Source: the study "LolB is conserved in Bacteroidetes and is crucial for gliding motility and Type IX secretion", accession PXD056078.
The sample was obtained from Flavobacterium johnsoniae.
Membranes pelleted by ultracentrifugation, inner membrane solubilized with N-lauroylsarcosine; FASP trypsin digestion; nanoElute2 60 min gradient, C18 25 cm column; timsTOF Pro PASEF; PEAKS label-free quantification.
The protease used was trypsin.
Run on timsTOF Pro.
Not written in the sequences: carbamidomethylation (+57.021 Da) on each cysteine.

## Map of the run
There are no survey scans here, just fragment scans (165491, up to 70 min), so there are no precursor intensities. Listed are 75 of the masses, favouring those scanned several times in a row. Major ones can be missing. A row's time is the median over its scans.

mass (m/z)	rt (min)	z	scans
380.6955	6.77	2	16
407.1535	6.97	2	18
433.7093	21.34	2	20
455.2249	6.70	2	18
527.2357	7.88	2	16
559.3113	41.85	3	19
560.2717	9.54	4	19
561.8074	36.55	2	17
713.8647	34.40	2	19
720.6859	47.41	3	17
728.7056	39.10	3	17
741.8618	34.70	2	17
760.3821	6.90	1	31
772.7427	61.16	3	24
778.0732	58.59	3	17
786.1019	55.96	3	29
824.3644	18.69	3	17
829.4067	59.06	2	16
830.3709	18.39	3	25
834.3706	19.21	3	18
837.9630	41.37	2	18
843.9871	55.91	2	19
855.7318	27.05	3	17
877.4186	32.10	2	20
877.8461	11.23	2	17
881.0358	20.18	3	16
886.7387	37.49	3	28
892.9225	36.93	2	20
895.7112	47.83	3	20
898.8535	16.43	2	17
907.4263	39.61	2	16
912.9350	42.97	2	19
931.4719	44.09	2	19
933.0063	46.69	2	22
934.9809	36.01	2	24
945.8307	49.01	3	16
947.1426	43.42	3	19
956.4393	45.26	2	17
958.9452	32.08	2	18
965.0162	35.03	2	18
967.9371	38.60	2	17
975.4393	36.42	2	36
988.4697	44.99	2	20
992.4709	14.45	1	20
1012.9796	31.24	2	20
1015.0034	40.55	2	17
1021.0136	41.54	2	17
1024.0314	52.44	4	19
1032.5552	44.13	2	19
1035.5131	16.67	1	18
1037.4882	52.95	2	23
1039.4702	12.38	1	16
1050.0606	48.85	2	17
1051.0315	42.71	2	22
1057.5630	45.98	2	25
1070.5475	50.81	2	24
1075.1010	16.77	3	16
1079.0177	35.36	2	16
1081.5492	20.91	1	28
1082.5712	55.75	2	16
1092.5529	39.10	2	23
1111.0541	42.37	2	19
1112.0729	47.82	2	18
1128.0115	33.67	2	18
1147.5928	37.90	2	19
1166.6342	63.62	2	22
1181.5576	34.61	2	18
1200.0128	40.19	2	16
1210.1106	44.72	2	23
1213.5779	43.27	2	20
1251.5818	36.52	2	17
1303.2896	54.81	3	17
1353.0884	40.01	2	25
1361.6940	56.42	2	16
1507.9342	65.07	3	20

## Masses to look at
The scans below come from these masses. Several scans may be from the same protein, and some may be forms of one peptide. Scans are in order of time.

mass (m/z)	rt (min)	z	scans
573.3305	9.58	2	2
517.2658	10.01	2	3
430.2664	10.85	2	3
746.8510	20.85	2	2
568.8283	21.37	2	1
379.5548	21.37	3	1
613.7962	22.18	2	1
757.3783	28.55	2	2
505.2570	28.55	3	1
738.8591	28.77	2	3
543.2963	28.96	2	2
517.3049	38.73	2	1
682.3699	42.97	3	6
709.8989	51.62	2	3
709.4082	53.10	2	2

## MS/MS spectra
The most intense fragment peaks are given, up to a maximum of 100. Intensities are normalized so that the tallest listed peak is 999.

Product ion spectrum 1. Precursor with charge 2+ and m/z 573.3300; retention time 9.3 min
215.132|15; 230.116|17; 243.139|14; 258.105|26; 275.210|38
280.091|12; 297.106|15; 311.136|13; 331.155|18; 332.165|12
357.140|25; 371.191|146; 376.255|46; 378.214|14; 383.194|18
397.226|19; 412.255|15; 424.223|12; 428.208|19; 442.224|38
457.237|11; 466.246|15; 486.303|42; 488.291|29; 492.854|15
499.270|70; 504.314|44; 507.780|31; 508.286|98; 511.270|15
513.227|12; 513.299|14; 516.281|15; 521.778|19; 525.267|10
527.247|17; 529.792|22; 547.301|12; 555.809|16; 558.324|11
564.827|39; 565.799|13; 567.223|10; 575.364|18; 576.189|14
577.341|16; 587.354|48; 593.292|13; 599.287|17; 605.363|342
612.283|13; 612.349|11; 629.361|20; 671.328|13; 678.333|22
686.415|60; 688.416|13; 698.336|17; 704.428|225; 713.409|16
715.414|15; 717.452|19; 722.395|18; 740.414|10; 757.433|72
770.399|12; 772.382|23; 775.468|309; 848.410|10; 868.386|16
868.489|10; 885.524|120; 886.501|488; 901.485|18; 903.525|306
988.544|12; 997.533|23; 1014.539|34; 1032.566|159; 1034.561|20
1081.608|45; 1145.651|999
Assignment: LEQAVTQTKK
Posterior probability: 99%
Source protein: Uncharacterized protein (SAMN05444388_101917, A0A1M5HM32)
What each peak is: y2 275.210, b3 371.191, y3 376.255, b4-H2O 424.223, b4 442.224, y4-H2O 486.303, y4 504.314, y9-H2O²⁺ 507.780, y5-H2O 587.354, y5 605.363, y6-H2O 686.415, y6 704.428, b7 770.399, y7 775.468, y8-H2O 885.524, y8-NH3 886.501, y8 903.525, y9 1032.566, precursor 1145.651

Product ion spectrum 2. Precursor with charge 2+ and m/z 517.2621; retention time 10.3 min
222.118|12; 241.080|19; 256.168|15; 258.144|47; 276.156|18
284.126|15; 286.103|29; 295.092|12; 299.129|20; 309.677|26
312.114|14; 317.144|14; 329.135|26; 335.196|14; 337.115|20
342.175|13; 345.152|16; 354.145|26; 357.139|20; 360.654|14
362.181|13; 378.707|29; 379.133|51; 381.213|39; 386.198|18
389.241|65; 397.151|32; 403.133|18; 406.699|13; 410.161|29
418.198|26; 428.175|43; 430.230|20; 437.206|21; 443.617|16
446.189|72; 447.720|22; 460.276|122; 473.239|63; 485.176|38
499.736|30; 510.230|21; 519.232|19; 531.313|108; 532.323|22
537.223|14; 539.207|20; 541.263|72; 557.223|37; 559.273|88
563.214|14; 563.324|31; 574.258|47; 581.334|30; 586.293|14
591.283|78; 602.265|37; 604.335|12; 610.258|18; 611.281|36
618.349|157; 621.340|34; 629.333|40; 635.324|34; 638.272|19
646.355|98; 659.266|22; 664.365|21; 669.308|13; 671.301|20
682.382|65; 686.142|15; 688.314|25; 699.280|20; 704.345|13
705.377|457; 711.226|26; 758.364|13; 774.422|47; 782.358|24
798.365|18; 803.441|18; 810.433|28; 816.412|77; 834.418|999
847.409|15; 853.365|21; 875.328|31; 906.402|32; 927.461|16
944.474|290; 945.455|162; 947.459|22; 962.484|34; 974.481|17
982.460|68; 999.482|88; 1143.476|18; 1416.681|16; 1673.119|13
Assignment: AQESSAAIEK
Posterior probability: 99%
Source protein: Uncharacterized protein (SAMN05444388_101917, A0A1M5HM32)
What each peak is: int. AAI 256.168, y2-H2O 258.144, y2 276.156, y6²⁺ 309.677, b3-NH3 312.114, int. SSAA 317.144, y3 389.241, y4 460.276, y9-NH3²⁺ 473.239, y5 531.313, b6-NH3 557.223, b6 574.258, y6 618.349, y7 705.377, b8 758.364, y8-H2O 816.412, y8 834.418, y9-H2O 944.474, y9-NH3 945.455, y9 962.484

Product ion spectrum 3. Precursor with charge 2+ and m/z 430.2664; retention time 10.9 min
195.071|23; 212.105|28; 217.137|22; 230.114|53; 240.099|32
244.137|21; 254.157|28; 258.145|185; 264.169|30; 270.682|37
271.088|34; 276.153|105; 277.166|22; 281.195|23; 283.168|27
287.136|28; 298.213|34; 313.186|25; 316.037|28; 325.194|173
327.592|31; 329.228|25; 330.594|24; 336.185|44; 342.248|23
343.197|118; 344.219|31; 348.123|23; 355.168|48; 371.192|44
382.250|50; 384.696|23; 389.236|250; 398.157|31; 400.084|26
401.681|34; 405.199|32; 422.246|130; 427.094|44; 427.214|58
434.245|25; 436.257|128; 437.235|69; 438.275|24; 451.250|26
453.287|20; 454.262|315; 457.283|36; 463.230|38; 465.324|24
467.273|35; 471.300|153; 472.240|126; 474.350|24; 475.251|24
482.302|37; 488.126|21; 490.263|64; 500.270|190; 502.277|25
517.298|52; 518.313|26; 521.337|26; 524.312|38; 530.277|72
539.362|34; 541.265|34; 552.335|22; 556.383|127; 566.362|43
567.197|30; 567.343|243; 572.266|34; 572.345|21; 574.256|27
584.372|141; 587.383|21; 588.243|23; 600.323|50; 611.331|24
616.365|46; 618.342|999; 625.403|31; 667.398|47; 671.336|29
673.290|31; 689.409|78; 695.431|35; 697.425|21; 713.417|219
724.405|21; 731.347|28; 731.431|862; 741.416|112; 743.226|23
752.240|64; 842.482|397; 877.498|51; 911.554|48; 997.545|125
Assignment: KLTQIEK
Posterior probability: 98%
Source protein: Uncharacterized protein (SAMN05444388_101917, A0A1M5HM32)
What each peak is: int. TQ 230.114, y2-H2O 258.145, y2 276.153, int. LTQ 343.197, int. QIE 371.192, y3 389.236, b4-H2O 453.287, b4-NH3 454.262, b4 471.300, int. TQIE 472.240, y4-NH3 500.270, y4 517.298, a5 556.383, b5-H2O 566.362, b5-NH3 567.343, b5 584.372, y5 618.342, b6 713.417, y6 731.431

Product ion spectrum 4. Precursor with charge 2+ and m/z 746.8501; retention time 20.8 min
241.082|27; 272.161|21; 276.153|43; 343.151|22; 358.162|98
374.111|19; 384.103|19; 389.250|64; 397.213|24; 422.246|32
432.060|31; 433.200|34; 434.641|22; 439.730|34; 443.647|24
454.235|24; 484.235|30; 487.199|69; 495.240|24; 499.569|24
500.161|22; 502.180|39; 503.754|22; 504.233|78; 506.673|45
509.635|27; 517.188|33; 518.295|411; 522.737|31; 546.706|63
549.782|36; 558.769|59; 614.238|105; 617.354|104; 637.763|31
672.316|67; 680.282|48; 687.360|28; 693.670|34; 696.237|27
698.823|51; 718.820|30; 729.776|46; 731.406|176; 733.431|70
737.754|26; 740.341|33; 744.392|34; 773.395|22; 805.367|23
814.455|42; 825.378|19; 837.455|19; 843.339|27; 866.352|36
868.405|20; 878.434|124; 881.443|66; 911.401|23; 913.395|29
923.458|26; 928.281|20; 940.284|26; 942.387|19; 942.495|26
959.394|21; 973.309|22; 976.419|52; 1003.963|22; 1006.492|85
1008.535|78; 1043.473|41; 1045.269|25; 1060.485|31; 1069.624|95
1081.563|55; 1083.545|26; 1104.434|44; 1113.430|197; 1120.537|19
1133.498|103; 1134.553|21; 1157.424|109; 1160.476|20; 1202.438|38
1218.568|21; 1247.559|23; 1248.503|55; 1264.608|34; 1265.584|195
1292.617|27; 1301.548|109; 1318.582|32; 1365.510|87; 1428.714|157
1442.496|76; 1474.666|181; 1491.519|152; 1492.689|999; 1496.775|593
Assignment: IDEEQM(ox)NVEITR
Posterior probability: 99%
Source protein: Uncharacterized protein (SAMN05444388_101917, A0A1M5HM32)
What each peak is: b3 358.162, y3 389.250, y7²⁺ 439.730, b4 487.199, y8-NH3²⁺ 495.240, int. DEEQ 502.180, y8²⁺ 503.754, y4 518.295, y5 617.354, y6 731.406, y7 878.434, y8-CH4SO 942.495, y8 1006.492, b9 1104.434, y10-NH3 1247.559, y10 1264.608, b11-NH3 1301.548, b11 1318.582, precursor 1492.689

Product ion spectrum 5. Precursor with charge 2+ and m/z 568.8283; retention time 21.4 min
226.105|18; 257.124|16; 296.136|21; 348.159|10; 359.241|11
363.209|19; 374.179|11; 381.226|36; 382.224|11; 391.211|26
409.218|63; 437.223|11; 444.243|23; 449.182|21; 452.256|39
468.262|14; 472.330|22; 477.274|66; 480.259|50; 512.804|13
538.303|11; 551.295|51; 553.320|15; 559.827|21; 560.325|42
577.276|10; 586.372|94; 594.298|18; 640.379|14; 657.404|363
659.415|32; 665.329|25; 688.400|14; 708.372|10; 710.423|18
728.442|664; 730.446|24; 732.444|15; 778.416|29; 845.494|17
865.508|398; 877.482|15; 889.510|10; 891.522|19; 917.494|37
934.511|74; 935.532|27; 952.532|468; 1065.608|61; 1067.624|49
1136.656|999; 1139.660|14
Assignment: AISHAANILAR
Posterior probability: 99%
Source protein: Uncharacterized protein (SAMN05444388_101917, A0A1M5HM32)
What each peak is: int. AAN 257.124, int. SHA 296.136, y3 359.241, a4 381.226, b4-H2O 391.211, b4 409.218, y9-NH3²⁺ 468.262, y4 472.330, b5 480.259, b6 551.295, precursor-H2O²⁺ 559.827, precursor-NH3²⁺ 560.325, y5 586.372, y6-NH3 640.379, y6 657.404, b7 665.329, y7 728.442, b8 778.416, y8 865.508, b9 891.522, y9-H2O 934.511, y9 952.532, y10 1065.608, precursor 1136.656

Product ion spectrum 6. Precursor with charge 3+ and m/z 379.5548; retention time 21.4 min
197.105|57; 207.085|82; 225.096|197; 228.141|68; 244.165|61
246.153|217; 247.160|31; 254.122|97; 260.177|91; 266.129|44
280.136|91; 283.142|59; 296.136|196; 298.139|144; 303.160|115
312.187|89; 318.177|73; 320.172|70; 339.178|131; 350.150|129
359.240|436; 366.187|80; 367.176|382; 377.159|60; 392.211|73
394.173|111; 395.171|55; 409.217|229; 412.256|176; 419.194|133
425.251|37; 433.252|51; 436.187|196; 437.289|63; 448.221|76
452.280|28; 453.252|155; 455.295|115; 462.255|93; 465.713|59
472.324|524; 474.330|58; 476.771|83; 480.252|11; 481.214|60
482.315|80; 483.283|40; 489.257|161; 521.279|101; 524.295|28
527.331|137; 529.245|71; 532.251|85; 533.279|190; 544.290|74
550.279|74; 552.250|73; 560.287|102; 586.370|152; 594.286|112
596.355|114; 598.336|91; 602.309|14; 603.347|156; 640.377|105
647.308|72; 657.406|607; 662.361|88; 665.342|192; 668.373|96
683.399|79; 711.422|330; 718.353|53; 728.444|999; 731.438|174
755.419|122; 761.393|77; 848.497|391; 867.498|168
Same neutral mass as scan 5, at another charge and at about the same time. Recurring here: scan 5's b4, b5, b7, y3, y4, y5, y6 and y7.
Assignment: AISHAANILAR
Posterior probability: 99%
Source protein: Uncharacterized protein (SAMN05444388_101917, A0A1M5HM32)
What each peak is: int. SH-CO 197.105, int. SH 225.096, a3 244.165, y2 246.153, int. SHA 296.136, y3 359.240, b4 409.217, int. ANIL 412.256, y8²⁺ 433.252, y4-NH3 455.295, b5-H2O 462.255, y4 472.324, y9²⁺ 476.771, b5 480.252, b6-H2O 533.279, y5 586.370, y6-NH3 640.377, y6 657.406, b7 665.342, y7-NH3 711.422, y7 728.444, b8-NH3 761.393

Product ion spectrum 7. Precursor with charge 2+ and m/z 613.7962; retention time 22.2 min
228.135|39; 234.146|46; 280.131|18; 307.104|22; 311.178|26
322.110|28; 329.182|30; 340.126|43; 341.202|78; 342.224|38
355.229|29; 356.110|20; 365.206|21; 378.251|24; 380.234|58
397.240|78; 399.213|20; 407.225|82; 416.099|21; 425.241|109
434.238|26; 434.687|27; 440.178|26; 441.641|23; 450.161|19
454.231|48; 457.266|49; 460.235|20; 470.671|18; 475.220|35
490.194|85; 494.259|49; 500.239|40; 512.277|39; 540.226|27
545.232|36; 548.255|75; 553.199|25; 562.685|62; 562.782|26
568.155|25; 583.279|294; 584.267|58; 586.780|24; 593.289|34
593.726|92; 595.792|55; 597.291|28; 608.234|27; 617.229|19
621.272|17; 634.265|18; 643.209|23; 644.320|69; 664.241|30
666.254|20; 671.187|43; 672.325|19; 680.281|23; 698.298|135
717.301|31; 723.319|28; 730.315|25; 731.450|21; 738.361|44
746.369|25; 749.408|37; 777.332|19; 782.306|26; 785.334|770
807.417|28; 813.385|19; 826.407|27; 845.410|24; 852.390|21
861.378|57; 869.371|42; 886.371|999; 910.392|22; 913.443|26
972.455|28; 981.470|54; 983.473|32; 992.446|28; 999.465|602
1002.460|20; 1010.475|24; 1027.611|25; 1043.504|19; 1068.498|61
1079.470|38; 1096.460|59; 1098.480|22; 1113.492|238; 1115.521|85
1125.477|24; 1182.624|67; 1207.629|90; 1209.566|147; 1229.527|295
Assignment: INLTSDEGYSK
Posterior probability: 99%
Source protein: Uncharacterized protein (SAMN05444388_101917, A0A1M5HM32)
What each peak is: b2 228.135, y2 234.146, int. NLT 329.182, b4-NH3 425.241, y8-H2O²⁺ 434.687, y4 454.231, y9²⁺ 500.239, b5-NH3 512.277, y10-H2O²⁺ 548.255, y5 583.279, b6 644.320, y6-H2O 680.281, y6 698.298, y7 785.334, y8 886.371, y9-H2O 981.470, y9 999.465, y10-NH3 1096.460, y10 1113.492

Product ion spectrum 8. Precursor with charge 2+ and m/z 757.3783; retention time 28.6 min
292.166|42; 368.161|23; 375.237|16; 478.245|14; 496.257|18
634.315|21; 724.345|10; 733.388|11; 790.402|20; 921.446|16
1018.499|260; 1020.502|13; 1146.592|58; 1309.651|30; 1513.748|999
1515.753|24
Assignment: GFYKPMGVSGDSLR
Posterior probability: 99%
Source protein: Uncharacterized protein (SAMN05444388_101917, A0A1M5HM32)
What each peak is: b3 368.161, y3 375.237, b4-H2O 478.245, b4 496.257, y6 634.315, b6 724.345, y7 733.388, y8 790.402, y9 921.446, y10 1018.499, y11 1146.592, y12 1309.651, precursor 1513.748

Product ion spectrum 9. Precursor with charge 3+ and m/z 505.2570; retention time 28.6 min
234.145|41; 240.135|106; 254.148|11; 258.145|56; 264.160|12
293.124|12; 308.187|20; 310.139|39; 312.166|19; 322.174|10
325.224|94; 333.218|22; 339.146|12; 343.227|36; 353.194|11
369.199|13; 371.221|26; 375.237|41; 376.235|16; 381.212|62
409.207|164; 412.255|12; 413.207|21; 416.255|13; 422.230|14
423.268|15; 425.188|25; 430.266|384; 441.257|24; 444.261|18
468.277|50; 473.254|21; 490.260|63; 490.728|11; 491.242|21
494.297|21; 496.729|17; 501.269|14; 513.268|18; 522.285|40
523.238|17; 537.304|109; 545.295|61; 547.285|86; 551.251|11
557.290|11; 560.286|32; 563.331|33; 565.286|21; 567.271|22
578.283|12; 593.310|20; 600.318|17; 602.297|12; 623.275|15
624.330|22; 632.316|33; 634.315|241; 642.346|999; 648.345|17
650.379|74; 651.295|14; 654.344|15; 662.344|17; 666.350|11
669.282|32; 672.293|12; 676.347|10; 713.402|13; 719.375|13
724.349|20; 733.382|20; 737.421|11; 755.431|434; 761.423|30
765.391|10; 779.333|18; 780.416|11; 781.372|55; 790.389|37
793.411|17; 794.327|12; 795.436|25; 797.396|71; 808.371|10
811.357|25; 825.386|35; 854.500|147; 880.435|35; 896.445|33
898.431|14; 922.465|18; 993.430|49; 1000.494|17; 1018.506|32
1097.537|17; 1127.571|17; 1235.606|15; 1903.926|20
The same neutral mass as scan 8, at another charge and at about the same time. Recurring here: scan 8's b6, y3, y6, y7 and y10.
Assignment: GFYKPMGVSGDSLR
Posterior probability: 90%
Source protein: Uncharacterized protein (SAMN05444388_101917, A0A1M5HM32)
What each peak is: y3 375.237, y4 490.260, y5 547.285, y11-NH3²⁺ 565.286, b5 593.310, y6 634.315, b6 724.349, y7 733.382, b7 781.372, b8 880.435, y10-H2O 1000.494, y10 1018.506

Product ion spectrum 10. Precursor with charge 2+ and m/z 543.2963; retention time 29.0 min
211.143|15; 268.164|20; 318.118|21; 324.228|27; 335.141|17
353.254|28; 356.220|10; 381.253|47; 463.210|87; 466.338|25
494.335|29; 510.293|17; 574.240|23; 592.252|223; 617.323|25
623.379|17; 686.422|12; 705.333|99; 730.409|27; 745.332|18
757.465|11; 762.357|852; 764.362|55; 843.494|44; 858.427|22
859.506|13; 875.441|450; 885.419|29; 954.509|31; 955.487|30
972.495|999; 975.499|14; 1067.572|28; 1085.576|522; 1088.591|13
Assignment: LPIGIEQCR
Posterior probability: 99%
Source protein: Uncharacterized protein (SAMN05444388_101917, A0A1M5HM32)
What each peak is: b2 211.143, int. PIG 268.164, b3 324.228, a4 353.254, b4 381.253, y3 463.210, a5 466.338, b5 494.335, int. PIGIE 510.293, y4-H2O 574.240, y4 592.252, b6 623.379, y5 705.333, y6-NH3 745.332, y6 762.357, y7-NH3 858.427, y7 875.441, y8 972.495, precursor 1085.576
Probably mixed in: IELITNPSAK [z=2] - b3 356.220, y6 617.323, y7 730.409, y8 843.494

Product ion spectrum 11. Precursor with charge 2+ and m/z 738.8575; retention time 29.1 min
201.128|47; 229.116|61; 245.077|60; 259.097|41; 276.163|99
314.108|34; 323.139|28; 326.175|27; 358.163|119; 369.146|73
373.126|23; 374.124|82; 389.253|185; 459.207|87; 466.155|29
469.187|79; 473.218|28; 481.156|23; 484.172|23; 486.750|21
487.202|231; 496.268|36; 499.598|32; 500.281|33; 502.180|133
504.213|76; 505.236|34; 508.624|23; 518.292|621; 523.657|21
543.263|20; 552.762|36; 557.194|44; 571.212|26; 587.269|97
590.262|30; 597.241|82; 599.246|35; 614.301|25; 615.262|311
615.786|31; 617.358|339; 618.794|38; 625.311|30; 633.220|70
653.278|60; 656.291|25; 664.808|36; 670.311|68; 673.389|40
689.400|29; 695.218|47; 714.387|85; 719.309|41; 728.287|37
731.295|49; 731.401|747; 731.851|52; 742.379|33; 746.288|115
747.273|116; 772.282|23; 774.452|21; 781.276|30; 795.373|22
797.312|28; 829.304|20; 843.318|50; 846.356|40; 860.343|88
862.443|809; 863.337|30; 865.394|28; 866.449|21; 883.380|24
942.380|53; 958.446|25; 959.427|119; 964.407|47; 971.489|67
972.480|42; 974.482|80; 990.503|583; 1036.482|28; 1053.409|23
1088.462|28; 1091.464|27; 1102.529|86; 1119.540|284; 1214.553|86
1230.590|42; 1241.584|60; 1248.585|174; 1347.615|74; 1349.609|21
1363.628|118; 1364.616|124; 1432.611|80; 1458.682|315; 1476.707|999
Against scan 4, this peptide measures about 15.99 Da lighter. Shared peaks include scan 4's b3, b4, y3, y4, y5 and y6. Shifted by that mass: scan 4's b9 to 1088.462, y7 to 862.443, y8 to 990.503.
Assignment: IDEEQMNVEITR
Posterior probability: 99%
Source protein: Uncharacterized protein (SAMN05444388_101917, A0A1M5HM32)
What each peak is: b2 229.116, int. DE 245.077, y2 276.163, b3 358.163, y3 389.253, a4 459.207, b4-H2O 469.187, int. QMNV 473.218, y8-H2O²⁺ 486.750, b4 487.202, y4-H2O 500.281, int. DEEQ 502.180, y4 518.292, a5 587.269, b5-H2O 597.241, b5 615.262, y10-H2O²⁺ 615.786, y5 617.358, y6-NH3 714.387, b6-H2O 728.287, y6 731.401, b6 746.288, b7-NH3 843.318, b7 860.343, y7 862.443, b8-NH3 942.380, b8 959.427, y8-H2O 972.480, y8 990.503, b9 1088.462, y9-NH3 1102.529, y9 1119.540, y10-H2O 1230.590, y10 1248.585, y11 1363.628

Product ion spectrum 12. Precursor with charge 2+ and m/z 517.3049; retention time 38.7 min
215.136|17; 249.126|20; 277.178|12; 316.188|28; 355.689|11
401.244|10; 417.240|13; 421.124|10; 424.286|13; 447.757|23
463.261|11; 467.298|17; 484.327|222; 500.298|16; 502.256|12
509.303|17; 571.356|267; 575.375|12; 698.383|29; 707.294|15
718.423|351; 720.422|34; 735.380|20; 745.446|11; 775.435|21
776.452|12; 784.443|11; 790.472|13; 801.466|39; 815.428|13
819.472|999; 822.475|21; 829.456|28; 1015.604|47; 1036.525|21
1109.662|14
Assignment: TITFSPVLR
Posterior probability: 99%
Source protein: Uncharacterized protein (SAMN05444388_101917, A0A1M5HM32)
What each peak is: b2 215.136, y5-H2O²⁺ 277.178, b3 316.188, b4 463.261, y4-NH3 467.298, y4 484.327, y5 571.356, y6 718.423, y7-H2O 801.466, y7 819.472

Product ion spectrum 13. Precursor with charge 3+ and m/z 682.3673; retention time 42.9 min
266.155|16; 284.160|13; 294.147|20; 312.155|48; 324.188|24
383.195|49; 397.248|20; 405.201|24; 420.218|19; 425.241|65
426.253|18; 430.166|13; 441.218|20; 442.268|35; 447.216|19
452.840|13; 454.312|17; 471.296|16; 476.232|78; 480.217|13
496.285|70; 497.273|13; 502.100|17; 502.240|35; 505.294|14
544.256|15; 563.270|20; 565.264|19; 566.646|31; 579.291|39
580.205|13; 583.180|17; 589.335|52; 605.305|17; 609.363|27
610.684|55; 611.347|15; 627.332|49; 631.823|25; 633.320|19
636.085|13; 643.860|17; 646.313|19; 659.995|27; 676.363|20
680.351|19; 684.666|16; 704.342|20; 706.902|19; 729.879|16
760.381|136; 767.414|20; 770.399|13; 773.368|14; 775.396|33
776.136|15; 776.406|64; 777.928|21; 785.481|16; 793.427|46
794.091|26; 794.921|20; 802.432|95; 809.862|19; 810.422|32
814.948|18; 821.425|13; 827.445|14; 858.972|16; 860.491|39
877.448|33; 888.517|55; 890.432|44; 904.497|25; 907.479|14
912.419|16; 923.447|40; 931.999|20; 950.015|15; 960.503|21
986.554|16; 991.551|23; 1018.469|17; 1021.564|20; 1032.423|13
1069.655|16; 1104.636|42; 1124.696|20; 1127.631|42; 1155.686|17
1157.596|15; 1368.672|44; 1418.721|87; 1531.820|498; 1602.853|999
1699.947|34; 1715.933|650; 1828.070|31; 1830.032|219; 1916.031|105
Assignment: ESLLALRPEIYGNIAEEK
Posterior probability: 99%
Source protein: Uncharacterized protein (SAMN05444388_101917, A0A1M5HM32)
What each peak is: b3-H2O 312.155, y3 405.201, b4-H2O 425.241, int. LALR 454.312, y4 476.232, b5-H2O 496.285, b9²⁺ 505.294, b6-H2O 609.363, y11²⁺ 631.823, precursor-H2O³⁺ 676.363, y7 760.381, y14-NH3²⁺ 793.427, y8 923.447, b17²⁺ 950.015, b9-H2O 991.551, b10-H2O 1104.636, y12 1418.721, y13 1531.820, y14 1602.853, y15 1715.933, y17 1916.031
Probably mixed in: KIAELGIYPAVDPLDSTSR [z=3] - b4 442.268, y7 775.396, b8 888.517, b11 1155.686

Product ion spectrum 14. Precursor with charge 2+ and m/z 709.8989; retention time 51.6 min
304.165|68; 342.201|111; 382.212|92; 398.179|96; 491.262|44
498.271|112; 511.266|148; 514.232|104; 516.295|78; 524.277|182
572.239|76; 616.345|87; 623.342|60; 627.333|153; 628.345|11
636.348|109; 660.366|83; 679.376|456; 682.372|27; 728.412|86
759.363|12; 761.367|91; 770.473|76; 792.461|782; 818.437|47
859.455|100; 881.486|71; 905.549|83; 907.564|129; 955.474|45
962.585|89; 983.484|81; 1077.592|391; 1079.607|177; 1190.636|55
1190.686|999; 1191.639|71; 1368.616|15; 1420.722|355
Assignment: VELN(deam)GLLYVIER
Posterior probability: 98%
Source protein: Uncharacterized protein (SAMN05444388_101917, A0A1M5HM32)
What each peak is: y2 304.165, b3 342.201, b6 627.333, y11²⁺ 660.366, y5 679.376, y6 792.461, y7 905.549, y8 962.585, y9 1077.592, y10 1190.686

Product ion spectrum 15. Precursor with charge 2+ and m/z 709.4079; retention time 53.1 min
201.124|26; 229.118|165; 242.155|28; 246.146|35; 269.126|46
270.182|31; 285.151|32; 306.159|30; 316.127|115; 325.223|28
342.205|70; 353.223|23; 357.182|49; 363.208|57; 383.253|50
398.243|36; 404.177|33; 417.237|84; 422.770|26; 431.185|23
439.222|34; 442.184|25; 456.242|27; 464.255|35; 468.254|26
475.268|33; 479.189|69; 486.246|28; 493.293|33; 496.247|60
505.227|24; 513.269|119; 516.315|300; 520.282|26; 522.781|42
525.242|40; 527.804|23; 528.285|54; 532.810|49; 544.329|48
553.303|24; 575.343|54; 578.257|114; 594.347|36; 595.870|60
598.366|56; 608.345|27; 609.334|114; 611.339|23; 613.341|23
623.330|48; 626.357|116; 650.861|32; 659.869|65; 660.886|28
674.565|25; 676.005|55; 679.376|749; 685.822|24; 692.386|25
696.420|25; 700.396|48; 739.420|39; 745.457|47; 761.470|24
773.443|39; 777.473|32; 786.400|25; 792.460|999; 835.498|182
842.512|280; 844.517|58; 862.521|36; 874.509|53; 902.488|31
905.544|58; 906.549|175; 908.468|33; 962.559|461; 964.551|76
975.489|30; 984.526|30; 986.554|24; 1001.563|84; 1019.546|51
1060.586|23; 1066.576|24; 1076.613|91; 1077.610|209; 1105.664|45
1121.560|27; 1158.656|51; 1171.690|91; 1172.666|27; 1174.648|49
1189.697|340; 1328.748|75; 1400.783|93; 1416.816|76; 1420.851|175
Relative to scan 14, the neutral mass is about 0.98 Da lighter. Recurring here: scan 14's b3, y5, y6 and y7. Shifted by that mass, divided by the ion's charge: scan 14's b6 to 626.357, y9 to 1076.613, y10 to 1189.697, y11²⁺ to 659.869.
Assignment: VELNGLLYVIER
Posterior probability: 99%
Source protein: Uncharacterized protein (SAMN05444388_101917, A0A1M5HM32)
What each peak is: a2 201.124, b2 229.118, b3 342.205, b4-NH3 439.222, b4 456.242, b5-NH3 496.247, b5 513.269, y4 516.315, b6-H2O 608.345, b6-NH3 609.334, b6 626.357, y11-H2O²⁺ 650.861, y11²⁺ 659.869, y5 679.376, precursor-H2O²⁺ 700.396, y6 792.460, b8 902.488, y7 905.544, y8 962.559, b9-NH3 984.526, b9 1001.563, y9 1076.613, y10-H2O 1171.690, y10-NH3 1172.666, y10 1189.697
Probably mixed in: WEYVPLGPFLAK [z=2] - b2 316.127, b3 479.189, b4 578.257, y7 745.457, y8 842.512

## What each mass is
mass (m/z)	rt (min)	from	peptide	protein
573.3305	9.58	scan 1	LEQAVTQTKK	Uncharacterized protein (A0A1M5HM32)
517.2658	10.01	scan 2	AQESSAAIEK	Uncharacterized protein (A0A1M5HM32)
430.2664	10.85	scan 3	KLTQIEK	Uncharacterized protein (A0A1M5HM32)
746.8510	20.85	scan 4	IDEEQM(ox)NVEITR	Uncharacterized protein (A0A1M5HM32)
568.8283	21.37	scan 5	AISHAANILAR	Uncharacterized protein (A0A1M5HM32)
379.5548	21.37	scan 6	AISHAANILAR	Uncharacterized protein (A0A1M5HM32)
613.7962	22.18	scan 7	INLTSDEGYSK	Uncharacterized protein (A0A1M5HM32)
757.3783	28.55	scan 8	GFYKPMGVSGDSLR	Uncharacterized protein (A0A1M5HM32)
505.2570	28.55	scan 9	GFYKPMGVSGDSLR	Uncharacterized protein (A0A1M5HM32)
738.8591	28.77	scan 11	IDEEQMNVEITR	Uncharacterized protein (A0A1M5HM32)
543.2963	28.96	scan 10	LPIGIEQCR	Uncharacterized protein (A0A1M5HM32)
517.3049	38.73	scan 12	TITFSPVLR	Uncharacterized protein (A0A1M5HM32)
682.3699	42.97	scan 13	ESLLALRPEIYGNIAEEK	Uncharacterized protein (A0A1M5HM32)
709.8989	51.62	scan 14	VELN(deam)GLLYVIER	Uncharacterized protein (A0A1M5HM32)
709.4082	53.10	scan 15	VELNGLLYVIER	Uncharacterized protein (A0A1M5HM32)

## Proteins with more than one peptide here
- Scans 1, 2, 3, 4, 5, 6, 7, 8, 9, 10, 11, 12, 13, 14 and 15: 11 peptides of Uncharacterized protein (SAMN05444388_101917, A0A1M5HM32). These scans cover residues 12-21, 33-85, 87-97, 115-126, 167-182, 185-195 and 238-246 of its 559 residues.